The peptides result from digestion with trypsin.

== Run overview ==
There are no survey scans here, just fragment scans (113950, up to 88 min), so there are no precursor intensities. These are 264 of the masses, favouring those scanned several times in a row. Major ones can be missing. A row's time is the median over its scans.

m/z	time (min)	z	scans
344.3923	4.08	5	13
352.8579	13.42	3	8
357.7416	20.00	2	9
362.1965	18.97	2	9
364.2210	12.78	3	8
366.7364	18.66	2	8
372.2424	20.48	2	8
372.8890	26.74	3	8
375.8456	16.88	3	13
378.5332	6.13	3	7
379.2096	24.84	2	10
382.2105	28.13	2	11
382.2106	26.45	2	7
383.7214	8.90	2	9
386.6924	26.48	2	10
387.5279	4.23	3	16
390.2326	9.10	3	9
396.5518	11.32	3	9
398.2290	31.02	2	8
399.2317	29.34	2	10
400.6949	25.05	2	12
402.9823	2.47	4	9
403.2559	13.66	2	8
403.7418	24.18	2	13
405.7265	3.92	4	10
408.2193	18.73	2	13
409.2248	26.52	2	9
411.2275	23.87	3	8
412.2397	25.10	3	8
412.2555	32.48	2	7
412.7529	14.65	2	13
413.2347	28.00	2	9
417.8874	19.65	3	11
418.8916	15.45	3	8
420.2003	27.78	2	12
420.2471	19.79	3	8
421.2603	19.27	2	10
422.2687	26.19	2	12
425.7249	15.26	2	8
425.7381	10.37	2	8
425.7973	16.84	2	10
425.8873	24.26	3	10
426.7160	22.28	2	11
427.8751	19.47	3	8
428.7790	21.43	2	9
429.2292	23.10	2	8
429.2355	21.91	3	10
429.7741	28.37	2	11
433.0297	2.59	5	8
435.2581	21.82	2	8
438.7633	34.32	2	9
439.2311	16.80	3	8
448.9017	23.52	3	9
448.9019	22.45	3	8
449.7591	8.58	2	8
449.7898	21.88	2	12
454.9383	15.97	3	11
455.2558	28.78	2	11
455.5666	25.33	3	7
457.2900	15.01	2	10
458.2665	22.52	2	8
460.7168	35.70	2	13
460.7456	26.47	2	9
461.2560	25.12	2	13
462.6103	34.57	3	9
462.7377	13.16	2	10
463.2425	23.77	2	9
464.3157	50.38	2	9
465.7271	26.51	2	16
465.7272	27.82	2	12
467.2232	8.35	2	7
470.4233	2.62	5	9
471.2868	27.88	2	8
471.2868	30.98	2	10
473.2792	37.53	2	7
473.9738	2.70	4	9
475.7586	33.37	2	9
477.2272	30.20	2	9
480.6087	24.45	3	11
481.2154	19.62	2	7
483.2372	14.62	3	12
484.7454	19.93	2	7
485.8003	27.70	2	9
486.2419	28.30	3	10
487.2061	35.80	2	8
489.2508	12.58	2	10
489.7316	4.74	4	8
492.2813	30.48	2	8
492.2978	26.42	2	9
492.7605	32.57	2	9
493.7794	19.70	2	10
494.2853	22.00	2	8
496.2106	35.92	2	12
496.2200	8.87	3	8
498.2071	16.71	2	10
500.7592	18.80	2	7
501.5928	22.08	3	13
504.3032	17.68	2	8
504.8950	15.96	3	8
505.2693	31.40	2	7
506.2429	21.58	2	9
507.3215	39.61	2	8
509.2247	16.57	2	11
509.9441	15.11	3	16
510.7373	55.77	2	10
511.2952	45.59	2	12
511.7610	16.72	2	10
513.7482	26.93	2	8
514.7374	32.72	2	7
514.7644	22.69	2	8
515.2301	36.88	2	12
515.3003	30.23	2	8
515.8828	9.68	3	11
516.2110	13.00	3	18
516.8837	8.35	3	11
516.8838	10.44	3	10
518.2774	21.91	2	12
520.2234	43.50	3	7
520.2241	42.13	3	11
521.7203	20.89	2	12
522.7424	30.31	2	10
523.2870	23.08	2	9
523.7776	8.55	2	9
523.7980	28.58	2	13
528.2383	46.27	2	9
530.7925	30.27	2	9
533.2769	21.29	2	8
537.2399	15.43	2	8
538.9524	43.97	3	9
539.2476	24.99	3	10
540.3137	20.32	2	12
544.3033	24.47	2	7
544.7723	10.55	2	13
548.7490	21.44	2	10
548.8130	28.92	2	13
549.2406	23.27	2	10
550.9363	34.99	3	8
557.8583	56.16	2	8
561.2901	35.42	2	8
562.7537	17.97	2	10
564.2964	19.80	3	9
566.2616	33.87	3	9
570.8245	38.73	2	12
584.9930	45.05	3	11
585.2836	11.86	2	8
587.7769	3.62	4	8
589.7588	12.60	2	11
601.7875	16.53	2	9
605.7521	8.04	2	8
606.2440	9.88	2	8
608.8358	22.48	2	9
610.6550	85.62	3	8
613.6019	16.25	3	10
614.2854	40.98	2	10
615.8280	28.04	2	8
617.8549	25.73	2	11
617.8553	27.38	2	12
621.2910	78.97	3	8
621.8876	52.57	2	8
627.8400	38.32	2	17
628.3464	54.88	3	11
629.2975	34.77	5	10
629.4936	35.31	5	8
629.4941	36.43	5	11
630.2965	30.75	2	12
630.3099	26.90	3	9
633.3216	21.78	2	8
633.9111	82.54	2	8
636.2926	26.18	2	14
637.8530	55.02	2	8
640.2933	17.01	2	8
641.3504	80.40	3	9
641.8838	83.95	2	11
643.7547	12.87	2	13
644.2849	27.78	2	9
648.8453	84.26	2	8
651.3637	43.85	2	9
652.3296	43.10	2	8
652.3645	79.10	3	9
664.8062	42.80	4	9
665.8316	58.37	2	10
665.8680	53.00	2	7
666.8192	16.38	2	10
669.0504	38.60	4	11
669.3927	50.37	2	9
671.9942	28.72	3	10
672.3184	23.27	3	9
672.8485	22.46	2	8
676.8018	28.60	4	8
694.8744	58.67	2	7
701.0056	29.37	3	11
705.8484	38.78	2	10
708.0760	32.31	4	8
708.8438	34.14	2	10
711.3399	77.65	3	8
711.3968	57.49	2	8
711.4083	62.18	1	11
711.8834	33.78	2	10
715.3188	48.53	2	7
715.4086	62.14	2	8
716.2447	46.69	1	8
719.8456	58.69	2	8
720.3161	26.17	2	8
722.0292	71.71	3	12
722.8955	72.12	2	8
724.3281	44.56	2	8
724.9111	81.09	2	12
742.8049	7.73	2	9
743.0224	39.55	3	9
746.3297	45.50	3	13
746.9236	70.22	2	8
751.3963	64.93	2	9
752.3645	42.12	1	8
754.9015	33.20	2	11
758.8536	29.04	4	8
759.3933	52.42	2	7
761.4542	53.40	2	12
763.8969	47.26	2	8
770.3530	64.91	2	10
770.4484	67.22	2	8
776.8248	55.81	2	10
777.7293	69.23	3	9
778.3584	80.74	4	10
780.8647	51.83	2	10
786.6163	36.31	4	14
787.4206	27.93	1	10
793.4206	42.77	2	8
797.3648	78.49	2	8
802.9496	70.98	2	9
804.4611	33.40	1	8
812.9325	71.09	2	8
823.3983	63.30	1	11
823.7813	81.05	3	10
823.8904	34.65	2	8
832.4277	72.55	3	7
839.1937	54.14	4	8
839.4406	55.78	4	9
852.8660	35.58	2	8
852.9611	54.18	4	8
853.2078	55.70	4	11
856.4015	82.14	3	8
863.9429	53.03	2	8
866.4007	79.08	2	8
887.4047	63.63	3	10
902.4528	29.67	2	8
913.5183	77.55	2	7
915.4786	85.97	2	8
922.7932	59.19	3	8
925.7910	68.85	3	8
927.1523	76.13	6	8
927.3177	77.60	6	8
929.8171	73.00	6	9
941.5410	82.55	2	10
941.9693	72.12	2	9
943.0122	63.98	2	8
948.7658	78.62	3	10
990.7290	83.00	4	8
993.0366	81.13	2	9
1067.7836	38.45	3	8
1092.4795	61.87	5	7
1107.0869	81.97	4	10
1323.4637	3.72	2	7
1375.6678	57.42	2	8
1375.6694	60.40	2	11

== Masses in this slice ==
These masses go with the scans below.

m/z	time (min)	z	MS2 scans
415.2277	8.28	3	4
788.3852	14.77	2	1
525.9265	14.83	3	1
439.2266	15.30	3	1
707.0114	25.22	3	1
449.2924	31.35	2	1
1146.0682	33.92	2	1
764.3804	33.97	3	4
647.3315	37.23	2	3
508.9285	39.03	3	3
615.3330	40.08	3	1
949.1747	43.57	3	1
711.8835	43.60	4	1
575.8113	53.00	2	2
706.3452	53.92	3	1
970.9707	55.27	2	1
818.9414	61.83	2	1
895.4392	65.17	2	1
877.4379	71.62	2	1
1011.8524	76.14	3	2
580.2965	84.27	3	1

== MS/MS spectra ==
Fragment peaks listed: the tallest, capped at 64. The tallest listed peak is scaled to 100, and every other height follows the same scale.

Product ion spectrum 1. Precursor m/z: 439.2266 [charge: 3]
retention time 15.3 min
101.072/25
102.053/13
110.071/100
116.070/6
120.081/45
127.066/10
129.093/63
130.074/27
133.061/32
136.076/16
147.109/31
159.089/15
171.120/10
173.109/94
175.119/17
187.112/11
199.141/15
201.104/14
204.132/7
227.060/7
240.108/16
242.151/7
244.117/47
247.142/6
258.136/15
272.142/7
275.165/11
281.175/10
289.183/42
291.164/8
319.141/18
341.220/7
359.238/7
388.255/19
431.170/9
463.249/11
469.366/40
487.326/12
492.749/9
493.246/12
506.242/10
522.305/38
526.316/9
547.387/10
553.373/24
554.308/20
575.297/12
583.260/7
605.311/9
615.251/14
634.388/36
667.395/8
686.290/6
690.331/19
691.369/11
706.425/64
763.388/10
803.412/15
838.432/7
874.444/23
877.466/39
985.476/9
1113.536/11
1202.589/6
Fragment ions:
  204.132 y(2) +GK
  291.164 y(3) +S
  575.297 y(5) +HF
  690.331 y(6) +D
  803.412 y(7) +L
  874.444 y(8) +A
  1202.589 y(11) +AEQ
  187.112 y(2)-NH3
  985.476 y(9)-NH3
  492.749 y(9)-H2O^2
  493.246 y(9)-NH3^2
  1113.536 y(10)-H2O
  101.072 Q immonium
  110.071 H immonium
  120.081 F immonium
Proposed peptide: LAEQALDHFSGK [0.99]

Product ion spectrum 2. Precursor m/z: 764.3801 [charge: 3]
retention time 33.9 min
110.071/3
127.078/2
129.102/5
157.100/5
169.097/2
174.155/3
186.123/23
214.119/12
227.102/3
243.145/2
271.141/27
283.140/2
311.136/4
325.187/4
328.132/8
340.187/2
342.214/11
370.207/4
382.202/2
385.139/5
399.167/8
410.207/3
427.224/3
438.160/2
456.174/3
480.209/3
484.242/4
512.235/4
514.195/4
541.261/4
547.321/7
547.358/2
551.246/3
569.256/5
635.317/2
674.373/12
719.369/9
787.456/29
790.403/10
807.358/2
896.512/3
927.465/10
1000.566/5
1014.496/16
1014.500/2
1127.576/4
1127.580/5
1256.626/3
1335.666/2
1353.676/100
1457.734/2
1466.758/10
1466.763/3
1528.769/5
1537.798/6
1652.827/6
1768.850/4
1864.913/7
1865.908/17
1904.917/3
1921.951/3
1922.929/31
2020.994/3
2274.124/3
Fragment ions:
  547.321 y(5)
  719.369 y(7) +GD
  790.403 y(8) +A
  927.465 y(9) +H
  1014.496 y(10) +S
  1127.580 y(11) +I
  1256.626 y(12) +E
  1353.676 y(13) +P
  1466.758 y(14) +L
  1537.798 y(15) +A
  1652.827 y(16) +D
  1864.913 y(18) +PD
  2020.994 y(20) +VG
  157.100 b(2) +VG
  271.141 b(3) +N
  370.207 b(4) +V
  1335.666 y(13)-H2O
  1904.917 y(19)-NH3
  410.207 b(5)-NH3
  807.358 b(9)-H2O
  129.102 a(2)
  243.145 a(3)
  342.214 a(4)
  186.123 int(NV-CO)
  214.119 int(NV)
  227.102 int(PE)
  340.187 int(LPE)
  512.235 int(PDDAL)
  635.317 int(PEISHA)
  110.071 H immonium
Proposed peptide: VGNVGPDDALPEISHAGDVATTR [0.99]

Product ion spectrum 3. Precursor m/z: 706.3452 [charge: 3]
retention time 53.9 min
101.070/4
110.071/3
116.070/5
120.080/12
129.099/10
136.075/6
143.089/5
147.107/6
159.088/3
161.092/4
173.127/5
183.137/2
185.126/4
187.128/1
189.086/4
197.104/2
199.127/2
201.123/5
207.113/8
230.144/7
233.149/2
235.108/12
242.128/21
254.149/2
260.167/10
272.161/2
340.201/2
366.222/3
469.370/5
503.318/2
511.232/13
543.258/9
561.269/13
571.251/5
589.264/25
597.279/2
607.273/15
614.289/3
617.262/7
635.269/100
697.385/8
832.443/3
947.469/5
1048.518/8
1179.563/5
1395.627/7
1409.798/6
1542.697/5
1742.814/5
Fragment ions:
  503.318 y(4)
  832.443 y(7) +DDV
  947.469 y(8) +D
  1048.518 y(9) +T
  1179.563 y(10) +M
  1395.627 y(12) +SE
  1542.697 y(13) +F
  1742.814 y(15) +SL
  189.086 b(2) +ST
  161.092 a(2)
  120.080 F immonium
Proposed peptide: STAISLFSEMTDDDVKDIK as its M+2 isotope [0.90]

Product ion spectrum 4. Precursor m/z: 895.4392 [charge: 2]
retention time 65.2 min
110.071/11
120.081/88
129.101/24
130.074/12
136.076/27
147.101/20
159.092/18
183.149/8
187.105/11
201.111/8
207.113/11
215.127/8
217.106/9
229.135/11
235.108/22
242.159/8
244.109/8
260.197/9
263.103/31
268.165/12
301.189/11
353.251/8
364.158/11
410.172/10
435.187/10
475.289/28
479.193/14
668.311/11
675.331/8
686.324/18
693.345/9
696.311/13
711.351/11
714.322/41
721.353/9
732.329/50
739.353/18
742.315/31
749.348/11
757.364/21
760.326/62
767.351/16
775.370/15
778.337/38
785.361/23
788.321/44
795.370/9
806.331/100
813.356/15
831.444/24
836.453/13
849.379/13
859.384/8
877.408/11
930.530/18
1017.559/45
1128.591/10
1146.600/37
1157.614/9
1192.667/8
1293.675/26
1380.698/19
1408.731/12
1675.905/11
Fragment ions:
  260.197 y(2) +LK
  475.289 y(4) +SQ
  930.530 y(8)
  1017.559 y(9) +S
  1146.600 y(10) +E
  1293.675 y(11) +F
  1380.698 y(12) +S
  263.103 b(2) +FD
  410.172 b(3) +F
  129.101 y(1)-H2O
  1128.591 y(10)-H2O
  479.193 b(4)-H2O
  235.108 a(2)
  120.081 F immonium
Proposed peptide: FDFSFESVNEISQLK [0.99]

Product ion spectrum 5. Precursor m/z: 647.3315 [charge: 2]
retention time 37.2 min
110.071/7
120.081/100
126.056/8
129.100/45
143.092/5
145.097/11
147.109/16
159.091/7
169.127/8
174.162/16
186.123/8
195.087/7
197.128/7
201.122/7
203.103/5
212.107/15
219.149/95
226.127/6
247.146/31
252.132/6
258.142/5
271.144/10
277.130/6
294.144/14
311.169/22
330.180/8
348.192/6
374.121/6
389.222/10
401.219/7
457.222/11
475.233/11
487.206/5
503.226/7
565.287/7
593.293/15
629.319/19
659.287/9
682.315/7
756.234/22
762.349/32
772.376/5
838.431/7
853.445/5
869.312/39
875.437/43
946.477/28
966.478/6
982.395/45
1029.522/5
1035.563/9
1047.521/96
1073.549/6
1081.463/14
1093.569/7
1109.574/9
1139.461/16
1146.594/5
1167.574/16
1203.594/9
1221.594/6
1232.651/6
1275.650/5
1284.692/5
Fragment ions:
  762.349 y(6)
  875.437 y(7) +L
  946.477 y(8) +A
  1047.521 y(9) +T
  1146.594 y(10) +V
  247.146 b(2) +FV
  348.192 b(3) +T
  258.142 y(2)-H2O
  1029.522 y(9)-H2O
  565.287 y(10)-NH3^2
  330.180 b(3)-H2O
  401.219 b(4)-H2O
  629.319 b(6)-H2O
  219.149 a(2)
  201.122 int(VT)
  374.121 int(DEE)
  487.206 int(LDEE)
  120.081 F immonium
Proposed peptide: FVTALDEELEK [0.99]

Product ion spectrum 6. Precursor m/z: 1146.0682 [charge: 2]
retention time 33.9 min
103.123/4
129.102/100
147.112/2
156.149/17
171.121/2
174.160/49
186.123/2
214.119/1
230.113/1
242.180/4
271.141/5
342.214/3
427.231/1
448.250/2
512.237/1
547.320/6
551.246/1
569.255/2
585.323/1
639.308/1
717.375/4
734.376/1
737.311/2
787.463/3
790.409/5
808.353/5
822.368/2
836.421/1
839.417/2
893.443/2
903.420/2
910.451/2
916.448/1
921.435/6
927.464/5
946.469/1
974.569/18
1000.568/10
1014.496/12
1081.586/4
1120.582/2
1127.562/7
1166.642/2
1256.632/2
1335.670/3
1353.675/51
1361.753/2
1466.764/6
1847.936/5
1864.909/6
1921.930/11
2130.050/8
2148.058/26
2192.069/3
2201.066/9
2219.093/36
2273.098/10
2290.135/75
The same neutral mass as scan 2, at another charge and at about the same time. The peaks in common include that scan's y(5), y(8), y(9), y(10), y(12), y(13), y(14) and y(18).
Fragment ions:
  448.250 y(4)
  547.320 y(5) +V
  790.409 y(8) +AGD
  927.464 y(9) +H
  1014.496 y(10) +S
  1256.632 y(12) +EI
  1353.675 y(13) +P
  1466.764 y(14) +L
  1864.909 y(18)
  1921.930 y(19) +G
  2192.069 y(22) +GNV
  271.141 b(3) +VGN
  427.231 b(5) +VG
  639.308 b(7) +PD
  910.451 y(9)-NH3
  1335.670 y(13)-H2O
  737.311 b(8)-NH3
  808.353 b(9)-NH3
  921.435 b(10)-NH3
  129.102 a(2)
  186.123 int(NV-CO)
  214.119 int(NV)
  512.237 int(PDDAL)
Proposed peptide: VGNVGPDDALPEISHAGDVATTR [0.99]

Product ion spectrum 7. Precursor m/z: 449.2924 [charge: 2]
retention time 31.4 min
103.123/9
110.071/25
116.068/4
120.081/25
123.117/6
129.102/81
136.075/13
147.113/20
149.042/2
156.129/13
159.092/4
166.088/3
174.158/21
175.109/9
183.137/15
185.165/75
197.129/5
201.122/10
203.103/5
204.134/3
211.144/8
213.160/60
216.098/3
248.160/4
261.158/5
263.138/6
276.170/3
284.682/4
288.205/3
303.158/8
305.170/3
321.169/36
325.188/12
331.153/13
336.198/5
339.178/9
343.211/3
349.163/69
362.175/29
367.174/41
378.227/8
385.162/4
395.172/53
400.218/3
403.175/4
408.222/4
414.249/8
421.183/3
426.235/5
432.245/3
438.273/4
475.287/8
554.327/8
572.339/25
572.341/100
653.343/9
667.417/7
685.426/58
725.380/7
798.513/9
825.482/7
Fragment ions:
  147.113 y(1) +K
  248.160 y(2) +T
  475.287 y(4) +LN
  572.341 y(5) +P
  685.426 y(6) +L
  798.513 y(7) +L
  213.160 b(2) +VL
  129.102 y(1)-H2O
  554.327 y(5)-H2O
  667.417 y(6)-H2O
  185.165 a(2)
  325.188 int(PLN)
  426.235 int(PLNT)
  438.273 int(LPLN)
Proposed peptide: VLLPLNTK [0.99]

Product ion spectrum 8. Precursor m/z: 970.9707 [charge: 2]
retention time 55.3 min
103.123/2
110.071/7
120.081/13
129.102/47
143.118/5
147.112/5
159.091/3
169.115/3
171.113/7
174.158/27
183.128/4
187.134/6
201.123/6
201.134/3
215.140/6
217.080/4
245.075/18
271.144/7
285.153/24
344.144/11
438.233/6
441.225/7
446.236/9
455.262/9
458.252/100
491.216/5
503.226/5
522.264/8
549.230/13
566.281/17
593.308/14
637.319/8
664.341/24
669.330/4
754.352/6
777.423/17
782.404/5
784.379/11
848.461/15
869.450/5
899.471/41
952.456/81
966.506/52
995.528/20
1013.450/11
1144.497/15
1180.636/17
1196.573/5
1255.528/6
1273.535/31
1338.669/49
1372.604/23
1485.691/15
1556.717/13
Fragment ions:
  147.112 y(1) +K
  566.281 y(6)
  637.319 y(7) +A
  784.379 y(8) +F
  1013.450 y(10) +ND
  1144.497 y(11) +M
  1273.535 y(12) +E
  1372.604 y(13) +V
  1485.691 y(14) +L
  1556.717 y(15) +A
  171.113 b(2) +GL
  285.153 b(3) +N
  455.262 b(5) +VA
  129.102 y(1)-H2O
  1255.528 y(12)-H2O
  438.233 b(5)-NH3
  143.118 a(2)
  120.081 F immonium
Proposed peptide: GLNVALVEMNDFASGTSSK as its M+1 isotope [0.90]

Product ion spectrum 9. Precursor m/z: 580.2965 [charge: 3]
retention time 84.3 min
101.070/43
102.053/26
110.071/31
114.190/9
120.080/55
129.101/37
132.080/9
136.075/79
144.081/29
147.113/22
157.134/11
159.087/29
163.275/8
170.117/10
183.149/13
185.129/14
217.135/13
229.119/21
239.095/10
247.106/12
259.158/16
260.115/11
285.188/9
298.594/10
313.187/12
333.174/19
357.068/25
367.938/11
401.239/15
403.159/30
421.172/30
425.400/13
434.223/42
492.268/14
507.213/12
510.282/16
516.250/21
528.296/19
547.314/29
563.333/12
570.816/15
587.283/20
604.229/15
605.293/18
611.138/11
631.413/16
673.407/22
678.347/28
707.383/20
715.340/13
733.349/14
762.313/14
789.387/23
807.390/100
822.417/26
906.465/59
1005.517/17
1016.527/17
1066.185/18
Fragment ions:
  147.113 y(1) +K
  333.174 y(3) +GE
  434.223 y(4) +T
  547.314 y(5) +L
  678.347 y(6) +M
  807.390 y(7) +E
  906.465 y(8) +V
  1005.517 y(9) +V
  421.172 b(3) +EYQ
  605.293 b(5) +LA
  733.349 b(6) +Q
  129.101 y(1)-H2O
  789.387 y(7)-H2O
  403.159 b(3)-H2O
  516.250 b(4)-H2O
  587.283 b(5)-H2O
  715.340 b(6)-H2O
  102.053 a(1)
  157.134 int(LA-CO)
  185.129 int(LA)
  229.119 int(VE)
  313.187 int(QLA)
  101.070 Q immonium
  136.075 Y immonium
Proposed peptide: EYQLAQVVEMLTGEK as its M+1 isotope [0.99]

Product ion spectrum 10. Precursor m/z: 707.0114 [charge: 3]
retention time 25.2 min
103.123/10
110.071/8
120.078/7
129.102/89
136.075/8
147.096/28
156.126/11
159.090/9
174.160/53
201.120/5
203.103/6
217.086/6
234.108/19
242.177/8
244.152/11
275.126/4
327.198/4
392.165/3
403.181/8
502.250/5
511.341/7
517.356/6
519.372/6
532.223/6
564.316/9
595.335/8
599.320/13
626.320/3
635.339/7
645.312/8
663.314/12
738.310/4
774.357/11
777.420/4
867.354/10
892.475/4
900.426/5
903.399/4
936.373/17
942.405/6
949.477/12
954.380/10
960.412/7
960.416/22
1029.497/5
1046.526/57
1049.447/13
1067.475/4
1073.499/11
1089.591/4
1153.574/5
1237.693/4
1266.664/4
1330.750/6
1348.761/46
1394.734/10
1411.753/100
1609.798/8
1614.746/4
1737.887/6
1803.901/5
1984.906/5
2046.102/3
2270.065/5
Fragment ions:
  564.316 y(5)
  777.420 y(7) +NV
  949.477 y(9) +GD
  1046.526 y(10) +P
  275.126 b(2) +HH
  532.223 b(4) +EQ
  645.312 b(5) +L
  774.357 b(6) +E
  903.399 b(7) +E
  960.416 b(8) +G
  1073.499 b(9) +L
  129.102 y(1)-H2O
  1029.497 y(10)-NH3
  942.405 b(8)-H2O
  110.071 H immonium
Proposed peptide: HHEQLEEGLPGDNVGFNVK [0.99]

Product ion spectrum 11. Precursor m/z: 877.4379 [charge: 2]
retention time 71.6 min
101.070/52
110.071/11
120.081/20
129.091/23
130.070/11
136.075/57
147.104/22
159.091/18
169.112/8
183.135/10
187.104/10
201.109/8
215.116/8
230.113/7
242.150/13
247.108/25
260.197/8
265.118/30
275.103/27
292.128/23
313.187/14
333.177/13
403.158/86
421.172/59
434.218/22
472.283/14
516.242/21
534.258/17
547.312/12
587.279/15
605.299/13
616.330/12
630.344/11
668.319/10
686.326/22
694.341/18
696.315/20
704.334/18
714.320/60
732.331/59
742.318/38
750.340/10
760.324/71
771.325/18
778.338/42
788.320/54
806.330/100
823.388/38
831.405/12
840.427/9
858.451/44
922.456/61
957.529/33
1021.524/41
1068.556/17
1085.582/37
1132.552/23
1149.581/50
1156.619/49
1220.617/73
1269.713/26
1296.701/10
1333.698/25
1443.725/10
Fragment ions:
  333.177 y(3) +GEK
  434.218 y(4) +T
  547.312 y(5) +L
  694.341 y(6) +M[Oxidation]
  823.388 y(7) +E
  922.456 y(8) +V
  1021.524 y(9) +V
  1149.581 y(10) +Q
  1220.617 y(11) +A
  1333.698 y(12) +L
  421.172 b(3) +EYQ
  534.258 b(4) +L
  605.299 b(5) +A
  630.344 y(6)-CH4SO
  858.451 y(8)-CH4SO
  957.529 y(9)-CH4SO
  1085.582 y(10)-CH4SO
  1132.552 y(10)-NH3
  1156.619 y(11)-CH4SO
  1269.713 y(12)-CH4SO
  275.103 b(2)-H2O
  403.158 b(3)-H2O
  516.242 b(4)-H2O
  587.279 b(5)-H2O
  265.118 a(2)
  313.187 int(QLA)
  101.070 Q immonium
  136.075 Y immonium
Proposed peptide: EYQLAQVVEM[Oxidation]LTGEK [0.99]

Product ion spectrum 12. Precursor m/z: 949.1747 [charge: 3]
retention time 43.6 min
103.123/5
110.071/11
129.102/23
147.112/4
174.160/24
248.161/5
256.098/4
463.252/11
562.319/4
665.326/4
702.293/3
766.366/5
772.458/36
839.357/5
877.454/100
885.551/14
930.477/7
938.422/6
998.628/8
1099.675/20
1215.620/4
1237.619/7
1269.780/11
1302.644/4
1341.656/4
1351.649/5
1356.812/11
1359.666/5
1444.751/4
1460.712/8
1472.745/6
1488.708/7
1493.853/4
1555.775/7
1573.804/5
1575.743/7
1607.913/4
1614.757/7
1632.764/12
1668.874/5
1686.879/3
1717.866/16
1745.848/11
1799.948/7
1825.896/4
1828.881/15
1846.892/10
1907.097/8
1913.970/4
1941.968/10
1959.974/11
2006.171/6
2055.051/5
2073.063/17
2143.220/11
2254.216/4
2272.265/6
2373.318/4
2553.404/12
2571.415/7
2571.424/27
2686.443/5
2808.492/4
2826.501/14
Fragment ions:
  147.112 y(1) +K
  248.161 y(2) +T
  463.252 y(4) +SQ
  562.319 y(5) +V
  772.458 y(7) +PL
  998.628 y(9) +IL
  1099.675 y(10) +T
  1269.780 y(12) +GI
  1356.812 y(13) +S
  1607.913 y(16) +GGH
  1907.097 y(19) +TVV
  2006.171 y(20) +V
  2143.220 y(21) +H
  2272.265 y(22) +E
  2373.318 y(23) +T
  2571.415 y(25) +PT
  2686.443 y(26) +D
  702.293 b(7)
  839.357 b(8) +H
  938.422 b(9) +V
  1351.649 b(14)
  1488.708 b(15) +H
  1575.743 b(16) +S
  1632.764 b(17) +G
  1745.848 b(18) +I
  1846.892 b(19) +T
  1959.974 b(20) +I
  2073.063 b(21) +L
  129.102 y(1)-H2O
  2553.404 y(25)-H2O
  1614.757 b(17)-H2O
  1828.881 b(19)-H2O
  1941.968 b(20)-H2O
  2055.051 b(21)-H2O
  1460.712 a(15)
  665.326 int(PTTEHV)
  110.071 H immonium
Proposed peptide: GTDPTTEHVTVVGGHSGITILPLVSQTK as its M+1 isotope [0.99]

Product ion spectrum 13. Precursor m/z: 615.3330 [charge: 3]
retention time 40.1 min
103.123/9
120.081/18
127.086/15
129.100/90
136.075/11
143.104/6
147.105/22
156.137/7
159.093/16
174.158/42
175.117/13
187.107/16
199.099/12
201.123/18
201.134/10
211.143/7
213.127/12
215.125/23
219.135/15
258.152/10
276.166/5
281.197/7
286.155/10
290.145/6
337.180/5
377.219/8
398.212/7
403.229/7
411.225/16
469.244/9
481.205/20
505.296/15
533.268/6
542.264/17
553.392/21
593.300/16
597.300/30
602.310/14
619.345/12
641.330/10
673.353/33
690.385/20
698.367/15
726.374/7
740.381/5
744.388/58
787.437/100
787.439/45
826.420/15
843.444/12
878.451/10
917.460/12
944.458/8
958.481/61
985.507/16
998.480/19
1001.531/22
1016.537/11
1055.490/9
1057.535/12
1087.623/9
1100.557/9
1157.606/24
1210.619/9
Fragment ions:
  377.219 y(3) +MVK
  619.345 y(5) +LE
  690.385 y(6) +A
  787.439 y(7) +P
  1001.531 y(9) +DV
  602.310 b(6)
  673.353 b(7) +A
  337.180 b(7)^2
  744.388 b(8) +A
  843.444 b(9) +V
  958.481 b(10) +D
  1057.535 b(11) +V
  129.100 y(1)-H2O
  726.374 b(8)-H2O
  826.420 b(9)-NH3
  411.225 int(VDVP)
  542.264 int(PALEM)
  641.330 int(PALEMV)
Proposed peptide: KATETAAAVDVPALEMVK [0.99]

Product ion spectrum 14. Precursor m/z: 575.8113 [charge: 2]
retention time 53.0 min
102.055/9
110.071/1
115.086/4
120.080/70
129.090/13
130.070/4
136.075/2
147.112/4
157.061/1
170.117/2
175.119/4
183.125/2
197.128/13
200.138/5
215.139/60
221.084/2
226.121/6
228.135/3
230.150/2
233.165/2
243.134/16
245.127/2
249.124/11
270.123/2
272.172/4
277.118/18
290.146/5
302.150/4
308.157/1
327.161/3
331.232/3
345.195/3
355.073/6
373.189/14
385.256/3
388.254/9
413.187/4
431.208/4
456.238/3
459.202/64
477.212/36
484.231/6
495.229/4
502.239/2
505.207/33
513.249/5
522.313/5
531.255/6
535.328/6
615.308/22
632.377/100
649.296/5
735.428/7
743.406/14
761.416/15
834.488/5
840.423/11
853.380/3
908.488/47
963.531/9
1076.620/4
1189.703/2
Fragment ions:
  147.112 y(1) +K
  331.232 y(3) +AL
  388.254 y(4) +G
  535.328 y(5) +F
  632.377 y(6) +P
  761.416 y(7) +E
  908.488 y(8) +F
  243.134 b(2) +EI
  743.406 y(7)-H2O
  102.055 a(1)
  215.139 a(2)
  245.127 int(PF)
  249.124 int(FE-CO)
  277.118 int(FE)
  302.150 int(PFG)
  373.189 int(PFGA)
  120.080 F immonium
Proposed peptide: EIFEPFGALK [0.99]

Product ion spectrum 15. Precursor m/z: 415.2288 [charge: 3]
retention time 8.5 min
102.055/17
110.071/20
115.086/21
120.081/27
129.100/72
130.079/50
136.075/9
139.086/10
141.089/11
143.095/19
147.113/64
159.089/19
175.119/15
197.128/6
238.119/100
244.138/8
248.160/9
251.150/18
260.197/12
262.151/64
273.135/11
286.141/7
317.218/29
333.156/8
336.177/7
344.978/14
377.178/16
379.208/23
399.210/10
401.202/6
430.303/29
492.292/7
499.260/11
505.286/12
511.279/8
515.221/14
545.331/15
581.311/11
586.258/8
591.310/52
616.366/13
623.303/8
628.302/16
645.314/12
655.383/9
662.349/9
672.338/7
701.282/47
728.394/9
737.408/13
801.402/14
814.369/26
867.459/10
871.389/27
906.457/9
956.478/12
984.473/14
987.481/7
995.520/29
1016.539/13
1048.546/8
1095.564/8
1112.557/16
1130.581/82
Fragment ions:
  147.113 y(1) +K
  260.197 y(2) +L
  317.218 y(3) +G
  430.303 y(4) +I
  545.331 y(5) +D
  616.366 y(6) +A
  1016.539 y(9) +REN[Deamidated]
  1130.581 y(10) +N
  628.302 b(5)
  814.369 b(7) +AD
  984.473 b(9) +IG
  956.478 a(9)
  286.141 int(DIG)
  515.221 int(NREN[Deamidated])
  102.055 E immonium
Proposed peptide: LNREN[Deamidated]ADIGLK [0.60]; LN[Deamidated]RENADIGLK [0.30]

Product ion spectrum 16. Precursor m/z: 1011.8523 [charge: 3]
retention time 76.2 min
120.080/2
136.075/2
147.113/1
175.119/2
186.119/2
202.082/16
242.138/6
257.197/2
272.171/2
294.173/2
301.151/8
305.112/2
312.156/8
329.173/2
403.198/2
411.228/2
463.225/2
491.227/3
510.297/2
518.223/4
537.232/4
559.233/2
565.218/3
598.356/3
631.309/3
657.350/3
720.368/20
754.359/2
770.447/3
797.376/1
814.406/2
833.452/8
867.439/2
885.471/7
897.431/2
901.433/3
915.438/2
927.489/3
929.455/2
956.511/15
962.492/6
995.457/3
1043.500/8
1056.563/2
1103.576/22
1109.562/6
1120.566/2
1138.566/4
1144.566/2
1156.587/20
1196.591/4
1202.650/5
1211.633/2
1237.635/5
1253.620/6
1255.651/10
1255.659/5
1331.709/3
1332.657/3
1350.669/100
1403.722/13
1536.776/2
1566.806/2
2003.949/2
Fragment ions:
  175.119 y(1) +R
  720.368 y(6)
  833.452 y(7) +L
  962.492 y(8) +E
  1109.562 y(9) +F
  1196.591 y(10) +S
  1253.620 y(11) +G
  1350.669 y(12) +P
  1536.776 y(14) +SV
  598.356 b(6)
  929.455 b(9) +TDD
  1043.500 b(10) +N
  1156.587 b(11) +I
  1255.651 b(12) +V
  1332.657 y(12)-H2O
  1138.566 b(11)-H2O
  1237.635 b(12)-H2O
  1566.806 b(15)-H2O
  518.223 int(PGSFE)
  631.309 int(PGSFEL)
  120.080 F immonium
  136.075 Y immonium
Proposed peptide: LQSLGVTDDNIVLESVPGSFELPYGVER [0.99]

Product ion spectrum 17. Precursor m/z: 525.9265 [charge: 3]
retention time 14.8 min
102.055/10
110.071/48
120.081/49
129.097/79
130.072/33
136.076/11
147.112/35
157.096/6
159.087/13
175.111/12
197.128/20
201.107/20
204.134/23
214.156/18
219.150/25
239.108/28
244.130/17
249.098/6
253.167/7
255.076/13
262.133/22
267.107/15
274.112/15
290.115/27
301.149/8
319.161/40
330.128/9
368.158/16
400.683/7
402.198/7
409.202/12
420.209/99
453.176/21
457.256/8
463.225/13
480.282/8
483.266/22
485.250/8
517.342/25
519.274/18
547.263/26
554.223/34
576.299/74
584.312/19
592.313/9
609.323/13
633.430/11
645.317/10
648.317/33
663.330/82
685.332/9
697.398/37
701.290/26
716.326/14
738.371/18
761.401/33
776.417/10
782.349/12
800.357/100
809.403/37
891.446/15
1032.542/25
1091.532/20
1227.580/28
Fragment ions:
  147.112 y(1) +K
  319.161 y(3) +GD
  420.209 y(4) +T
  519.274 y(5) +V
  576.299 y(6) +G
  663.330 y(7) +S
  776.417 y(8) +L
  891.446 y(9) +D
  1091.532 y(11) +EA
  485.250 b(4)
  685.332 b(6) +EA
  800.357 b(7) +D
  400.683 b(7)^2
  244.130 y(2)-H2O
  301.149 y(3)-H2O
  402.198 y(4)-H2O
  645.317 y(7)-H2O
  782.349 b(7)-H2O
  219.150 a(2)
  457.256 a(4)
  157.096 int(GV)
  249.098 int(HE-H2O)
  267.107 int(HE)
  368.158 int(THE)
  453.176 int(HEAD)
  102.055 E immonium
  110.071 H immonium
  120.081 F immonium
Proposed peptide: VFTHEADLSGVTGDK [0.99]

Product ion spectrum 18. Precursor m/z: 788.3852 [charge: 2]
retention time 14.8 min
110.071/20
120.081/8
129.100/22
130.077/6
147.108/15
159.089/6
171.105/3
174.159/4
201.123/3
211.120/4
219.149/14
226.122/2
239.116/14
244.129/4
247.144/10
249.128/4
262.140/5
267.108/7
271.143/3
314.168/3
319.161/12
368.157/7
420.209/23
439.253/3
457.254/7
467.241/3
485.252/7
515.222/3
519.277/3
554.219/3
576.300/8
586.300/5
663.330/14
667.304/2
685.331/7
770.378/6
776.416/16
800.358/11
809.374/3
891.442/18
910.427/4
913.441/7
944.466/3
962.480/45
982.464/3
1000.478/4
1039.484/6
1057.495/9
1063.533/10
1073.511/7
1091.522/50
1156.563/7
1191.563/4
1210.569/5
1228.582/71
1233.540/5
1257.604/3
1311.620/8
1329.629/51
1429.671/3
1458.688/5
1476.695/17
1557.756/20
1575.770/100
The same neutral mass as scan 17, in a different charge state and at about the same time. Recurring here: that scan's y(3), y(4), y(5), y(6), y(7), y(8), y(9) and y(11).
Fragment ions:
  262.140 y(2) +DK
  319.161 y(3) +G
  420.209 y(4) +T
  519.277 y(5) +V
  576.300 y(6) +G
  663.330 y(7) +S
  776.416 y(8) +L
  891.442 y(9) +D
  962.480 y(10) +A
  1091.522 y(11) +E
  1228.582 y(12) +H
  1329.629 y(13) +T
  1476.695 y(14) +F
  247.144 b(2) +VF
  485.252 b(4) +TH
  685.331 b(6) +EA
  800.358 b(7) +D
  913.441 b(8) +L
  1000.478 b(9) +S
  1057.495 b(10) +G
  1156.563 b(11) +V
  1257.604 b(12) +T
  1429.671 b(14) +GD
  244.129 y(2)-H2O
  944.466 y(10)-H2O
  1073.511 y(11)-H2O
  1210.569 y(12)-H2O
  1311.620 y(13)-H2O
  1458.688 y(14)-H2O
  467.241 b(4)-H2O
  982.464 b(9)-H2O
  1039.484 b(10)-H2O
  219.149 a(2)
  457.254 a(4)
  1575.770 p
  201.123 int(LS)
  211.120 int(TH-CO)
  239.116 int(TH)
  267.108 int(HE)
  368.157 int(THE)
  515.222 int(FTHE)
  110.071 H immonium
  120.081 F immonium
Proposed peptide: VFTHEADLSGVTGDK [0.99]

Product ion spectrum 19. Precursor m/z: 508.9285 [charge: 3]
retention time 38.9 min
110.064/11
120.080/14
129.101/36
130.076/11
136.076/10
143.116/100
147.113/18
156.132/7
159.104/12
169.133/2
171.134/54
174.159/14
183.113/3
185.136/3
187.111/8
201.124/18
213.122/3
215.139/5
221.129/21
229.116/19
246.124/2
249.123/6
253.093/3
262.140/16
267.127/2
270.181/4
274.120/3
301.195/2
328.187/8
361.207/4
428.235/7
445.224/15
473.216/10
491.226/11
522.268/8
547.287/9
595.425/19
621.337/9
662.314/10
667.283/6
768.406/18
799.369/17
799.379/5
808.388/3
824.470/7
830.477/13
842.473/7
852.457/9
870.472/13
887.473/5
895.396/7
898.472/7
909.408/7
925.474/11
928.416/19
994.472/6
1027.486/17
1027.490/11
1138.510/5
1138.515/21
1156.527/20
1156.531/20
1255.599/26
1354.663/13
Fragment ions:
  147.113 y(1) +K
  262.140 y(2) +D
  361.207 y(3) +V
  547.287 y(4) +W
  662.314 y(5) +D
  799.369 y(6) +H
  928.416 y(7) +E
  1027.486 y(8) +V
  1156.527 y(9) +E
  1255.599 y(10) +V
  1354.663 y(11) +V
  270.181 b(3) +GIV
  129.101 y(1)-H2O
  1138.515 y(9)-H2O
  143.116 a(2)
  328.187 int(VVE)
Proposed peptide: GIVVEVEHDWVDK [0.99]

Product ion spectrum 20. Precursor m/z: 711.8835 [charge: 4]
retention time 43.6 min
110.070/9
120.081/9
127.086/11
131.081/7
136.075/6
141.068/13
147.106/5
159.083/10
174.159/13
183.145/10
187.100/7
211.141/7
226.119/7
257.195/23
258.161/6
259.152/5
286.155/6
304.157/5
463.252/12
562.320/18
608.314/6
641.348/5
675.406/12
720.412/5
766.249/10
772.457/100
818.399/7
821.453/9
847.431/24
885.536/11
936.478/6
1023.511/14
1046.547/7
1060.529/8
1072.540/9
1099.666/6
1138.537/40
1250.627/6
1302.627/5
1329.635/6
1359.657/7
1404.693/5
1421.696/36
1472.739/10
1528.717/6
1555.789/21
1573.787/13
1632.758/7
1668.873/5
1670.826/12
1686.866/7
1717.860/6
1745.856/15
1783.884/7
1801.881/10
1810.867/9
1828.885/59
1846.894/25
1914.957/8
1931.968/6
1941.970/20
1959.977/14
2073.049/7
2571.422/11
Fragment ions:
  463.252 y(4)
  562.320 y(5) +V
  675.406 y(6) +L
  772.457 y(7) +P
  885.536 y(8) +L
  1099.666 y(10) +TI
  2571.422 y(25)
  1138.537 b(11)
  1632.758 b(17)
  1745.856 b(18) +I
  1846.894 b(19) +T
  1959.977 b(20) +I
  2073.049 b(21) +L
  141.068 b(2)-H2O
  1828.885 b(19)-H2O
  1941.970 b(20)-H2O
  131.081 a(2)
  1717.860 a(18)
  110.070 H immonium
Proposed peptide: GTDPTTEHVTVVGGHSGITILPLVSQTK [0.90]

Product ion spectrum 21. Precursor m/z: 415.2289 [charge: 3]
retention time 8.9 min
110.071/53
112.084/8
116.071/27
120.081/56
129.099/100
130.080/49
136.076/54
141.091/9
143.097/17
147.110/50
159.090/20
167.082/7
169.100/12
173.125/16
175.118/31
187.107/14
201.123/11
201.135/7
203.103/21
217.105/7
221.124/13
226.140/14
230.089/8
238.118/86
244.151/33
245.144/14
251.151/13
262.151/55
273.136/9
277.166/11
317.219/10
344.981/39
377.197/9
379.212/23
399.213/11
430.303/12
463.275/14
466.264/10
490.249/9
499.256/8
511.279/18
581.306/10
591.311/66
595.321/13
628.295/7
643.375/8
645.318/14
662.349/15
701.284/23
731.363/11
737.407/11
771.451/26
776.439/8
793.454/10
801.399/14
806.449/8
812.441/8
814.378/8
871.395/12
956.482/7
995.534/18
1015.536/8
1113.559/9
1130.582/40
Fragment ions:
  317.219 y(3) +GLK
  430.303 y(4) +I
  1130.582 y(10)
  814.378 b(7)
  1113.559 y(10)-NH3
Proposed peptide: LNREN[Deamidated]ADIGLK [0.20]; LN[Deamidated]RENADIGLK [0.15]

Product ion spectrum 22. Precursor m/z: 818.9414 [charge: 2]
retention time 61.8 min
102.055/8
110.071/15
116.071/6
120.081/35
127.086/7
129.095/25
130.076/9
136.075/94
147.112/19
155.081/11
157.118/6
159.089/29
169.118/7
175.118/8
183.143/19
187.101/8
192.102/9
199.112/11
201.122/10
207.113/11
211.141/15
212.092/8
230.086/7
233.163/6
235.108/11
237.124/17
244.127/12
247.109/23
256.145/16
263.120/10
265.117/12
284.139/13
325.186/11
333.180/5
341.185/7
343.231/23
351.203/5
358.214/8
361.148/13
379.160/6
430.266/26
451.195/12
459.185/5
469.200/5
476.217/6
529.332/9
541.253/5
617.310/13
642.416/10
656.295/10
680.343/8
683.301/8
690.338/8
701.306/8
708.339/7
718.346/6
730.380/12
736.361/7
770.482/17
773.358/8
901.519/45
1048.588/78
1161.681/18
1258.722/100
Fragment ions:
  147.112 y(1) +K
  343.231 y(3) +PV
  430.266 y(4) +S
  529.332 y(5) +V
  642.416 y(6) +I
  770.482 y(7) +Q
  901.519 y(8) +M
  1048.588 y(9) +F
  1161.681 y(10) +L
  1258.722 y(11) +P
  265.117 b(2) +YT
  379.160 b(3) +N
  476.217 b(4) +P
  736.361 b(6) +LF
  247.109 b(2)-H2O
  361.148 b(3)-H2O
  459.185 b(4)-NH3
  718.346 b(6)-H2O
  237.124 a(2)
  325.186 int(NPL)
  358.214 int(PLF)
  617.310 int(PLFMQ)
  120.081 F immonium
  136.075 Y immonium
Proposed peptide: YTNPLFMQIVSPVK [0.99]

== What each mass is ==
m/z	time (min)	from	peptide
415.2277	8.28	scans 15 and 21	LNREN[Deamidated]ADIGLK (site uncertain)
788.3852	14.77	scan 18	VFTHEADLSGVTGDK
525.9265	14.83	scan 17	VFTHEADLSGVTGDK
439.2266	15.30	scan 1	LAEQALDHFSGK
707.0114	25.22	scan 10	HHEQLEEGLPGDNVGFNVK
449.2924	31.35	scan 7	VLLPLNTK
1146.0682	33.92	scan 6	VGNVGPDDALPEISHAGDVATTR
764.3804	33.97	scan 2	VGNVGPDDALPEISHAGDVATTR
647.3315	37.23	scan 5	FVTALDEELEK
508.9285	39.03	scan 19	GIVVEVEHDWVDK
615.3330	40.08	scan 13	KATETAAAVDVPALEMVK
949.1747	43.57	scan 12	GTDPTTEHVTVVGGHSGITILPLVSQTK as its M+1 isotope
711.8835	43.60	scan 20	GTDPTTEHVTVVGGHSGITILPLVSQTK
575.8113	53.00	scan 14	EIFEPFGALK
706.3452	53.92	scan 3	STAISLFSEMTDDDVKDIK as its M+2 isotope
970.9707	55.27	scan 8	GLNVALVEMNDFASGTSSK as its M+1 isotope
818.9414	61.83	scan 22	YTNPLFMQIVSPVK
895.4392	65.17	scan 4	FDFSFESVNEISQLK
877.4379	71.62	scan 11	EYQLAQVVEM[Oxidation]LTGEK
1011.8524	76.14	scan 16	LQSLGVTDDNIVLESVPGSFELPYGVER
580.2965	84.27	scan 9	EYQLAQVVEMLTGEK as its M+1 isotope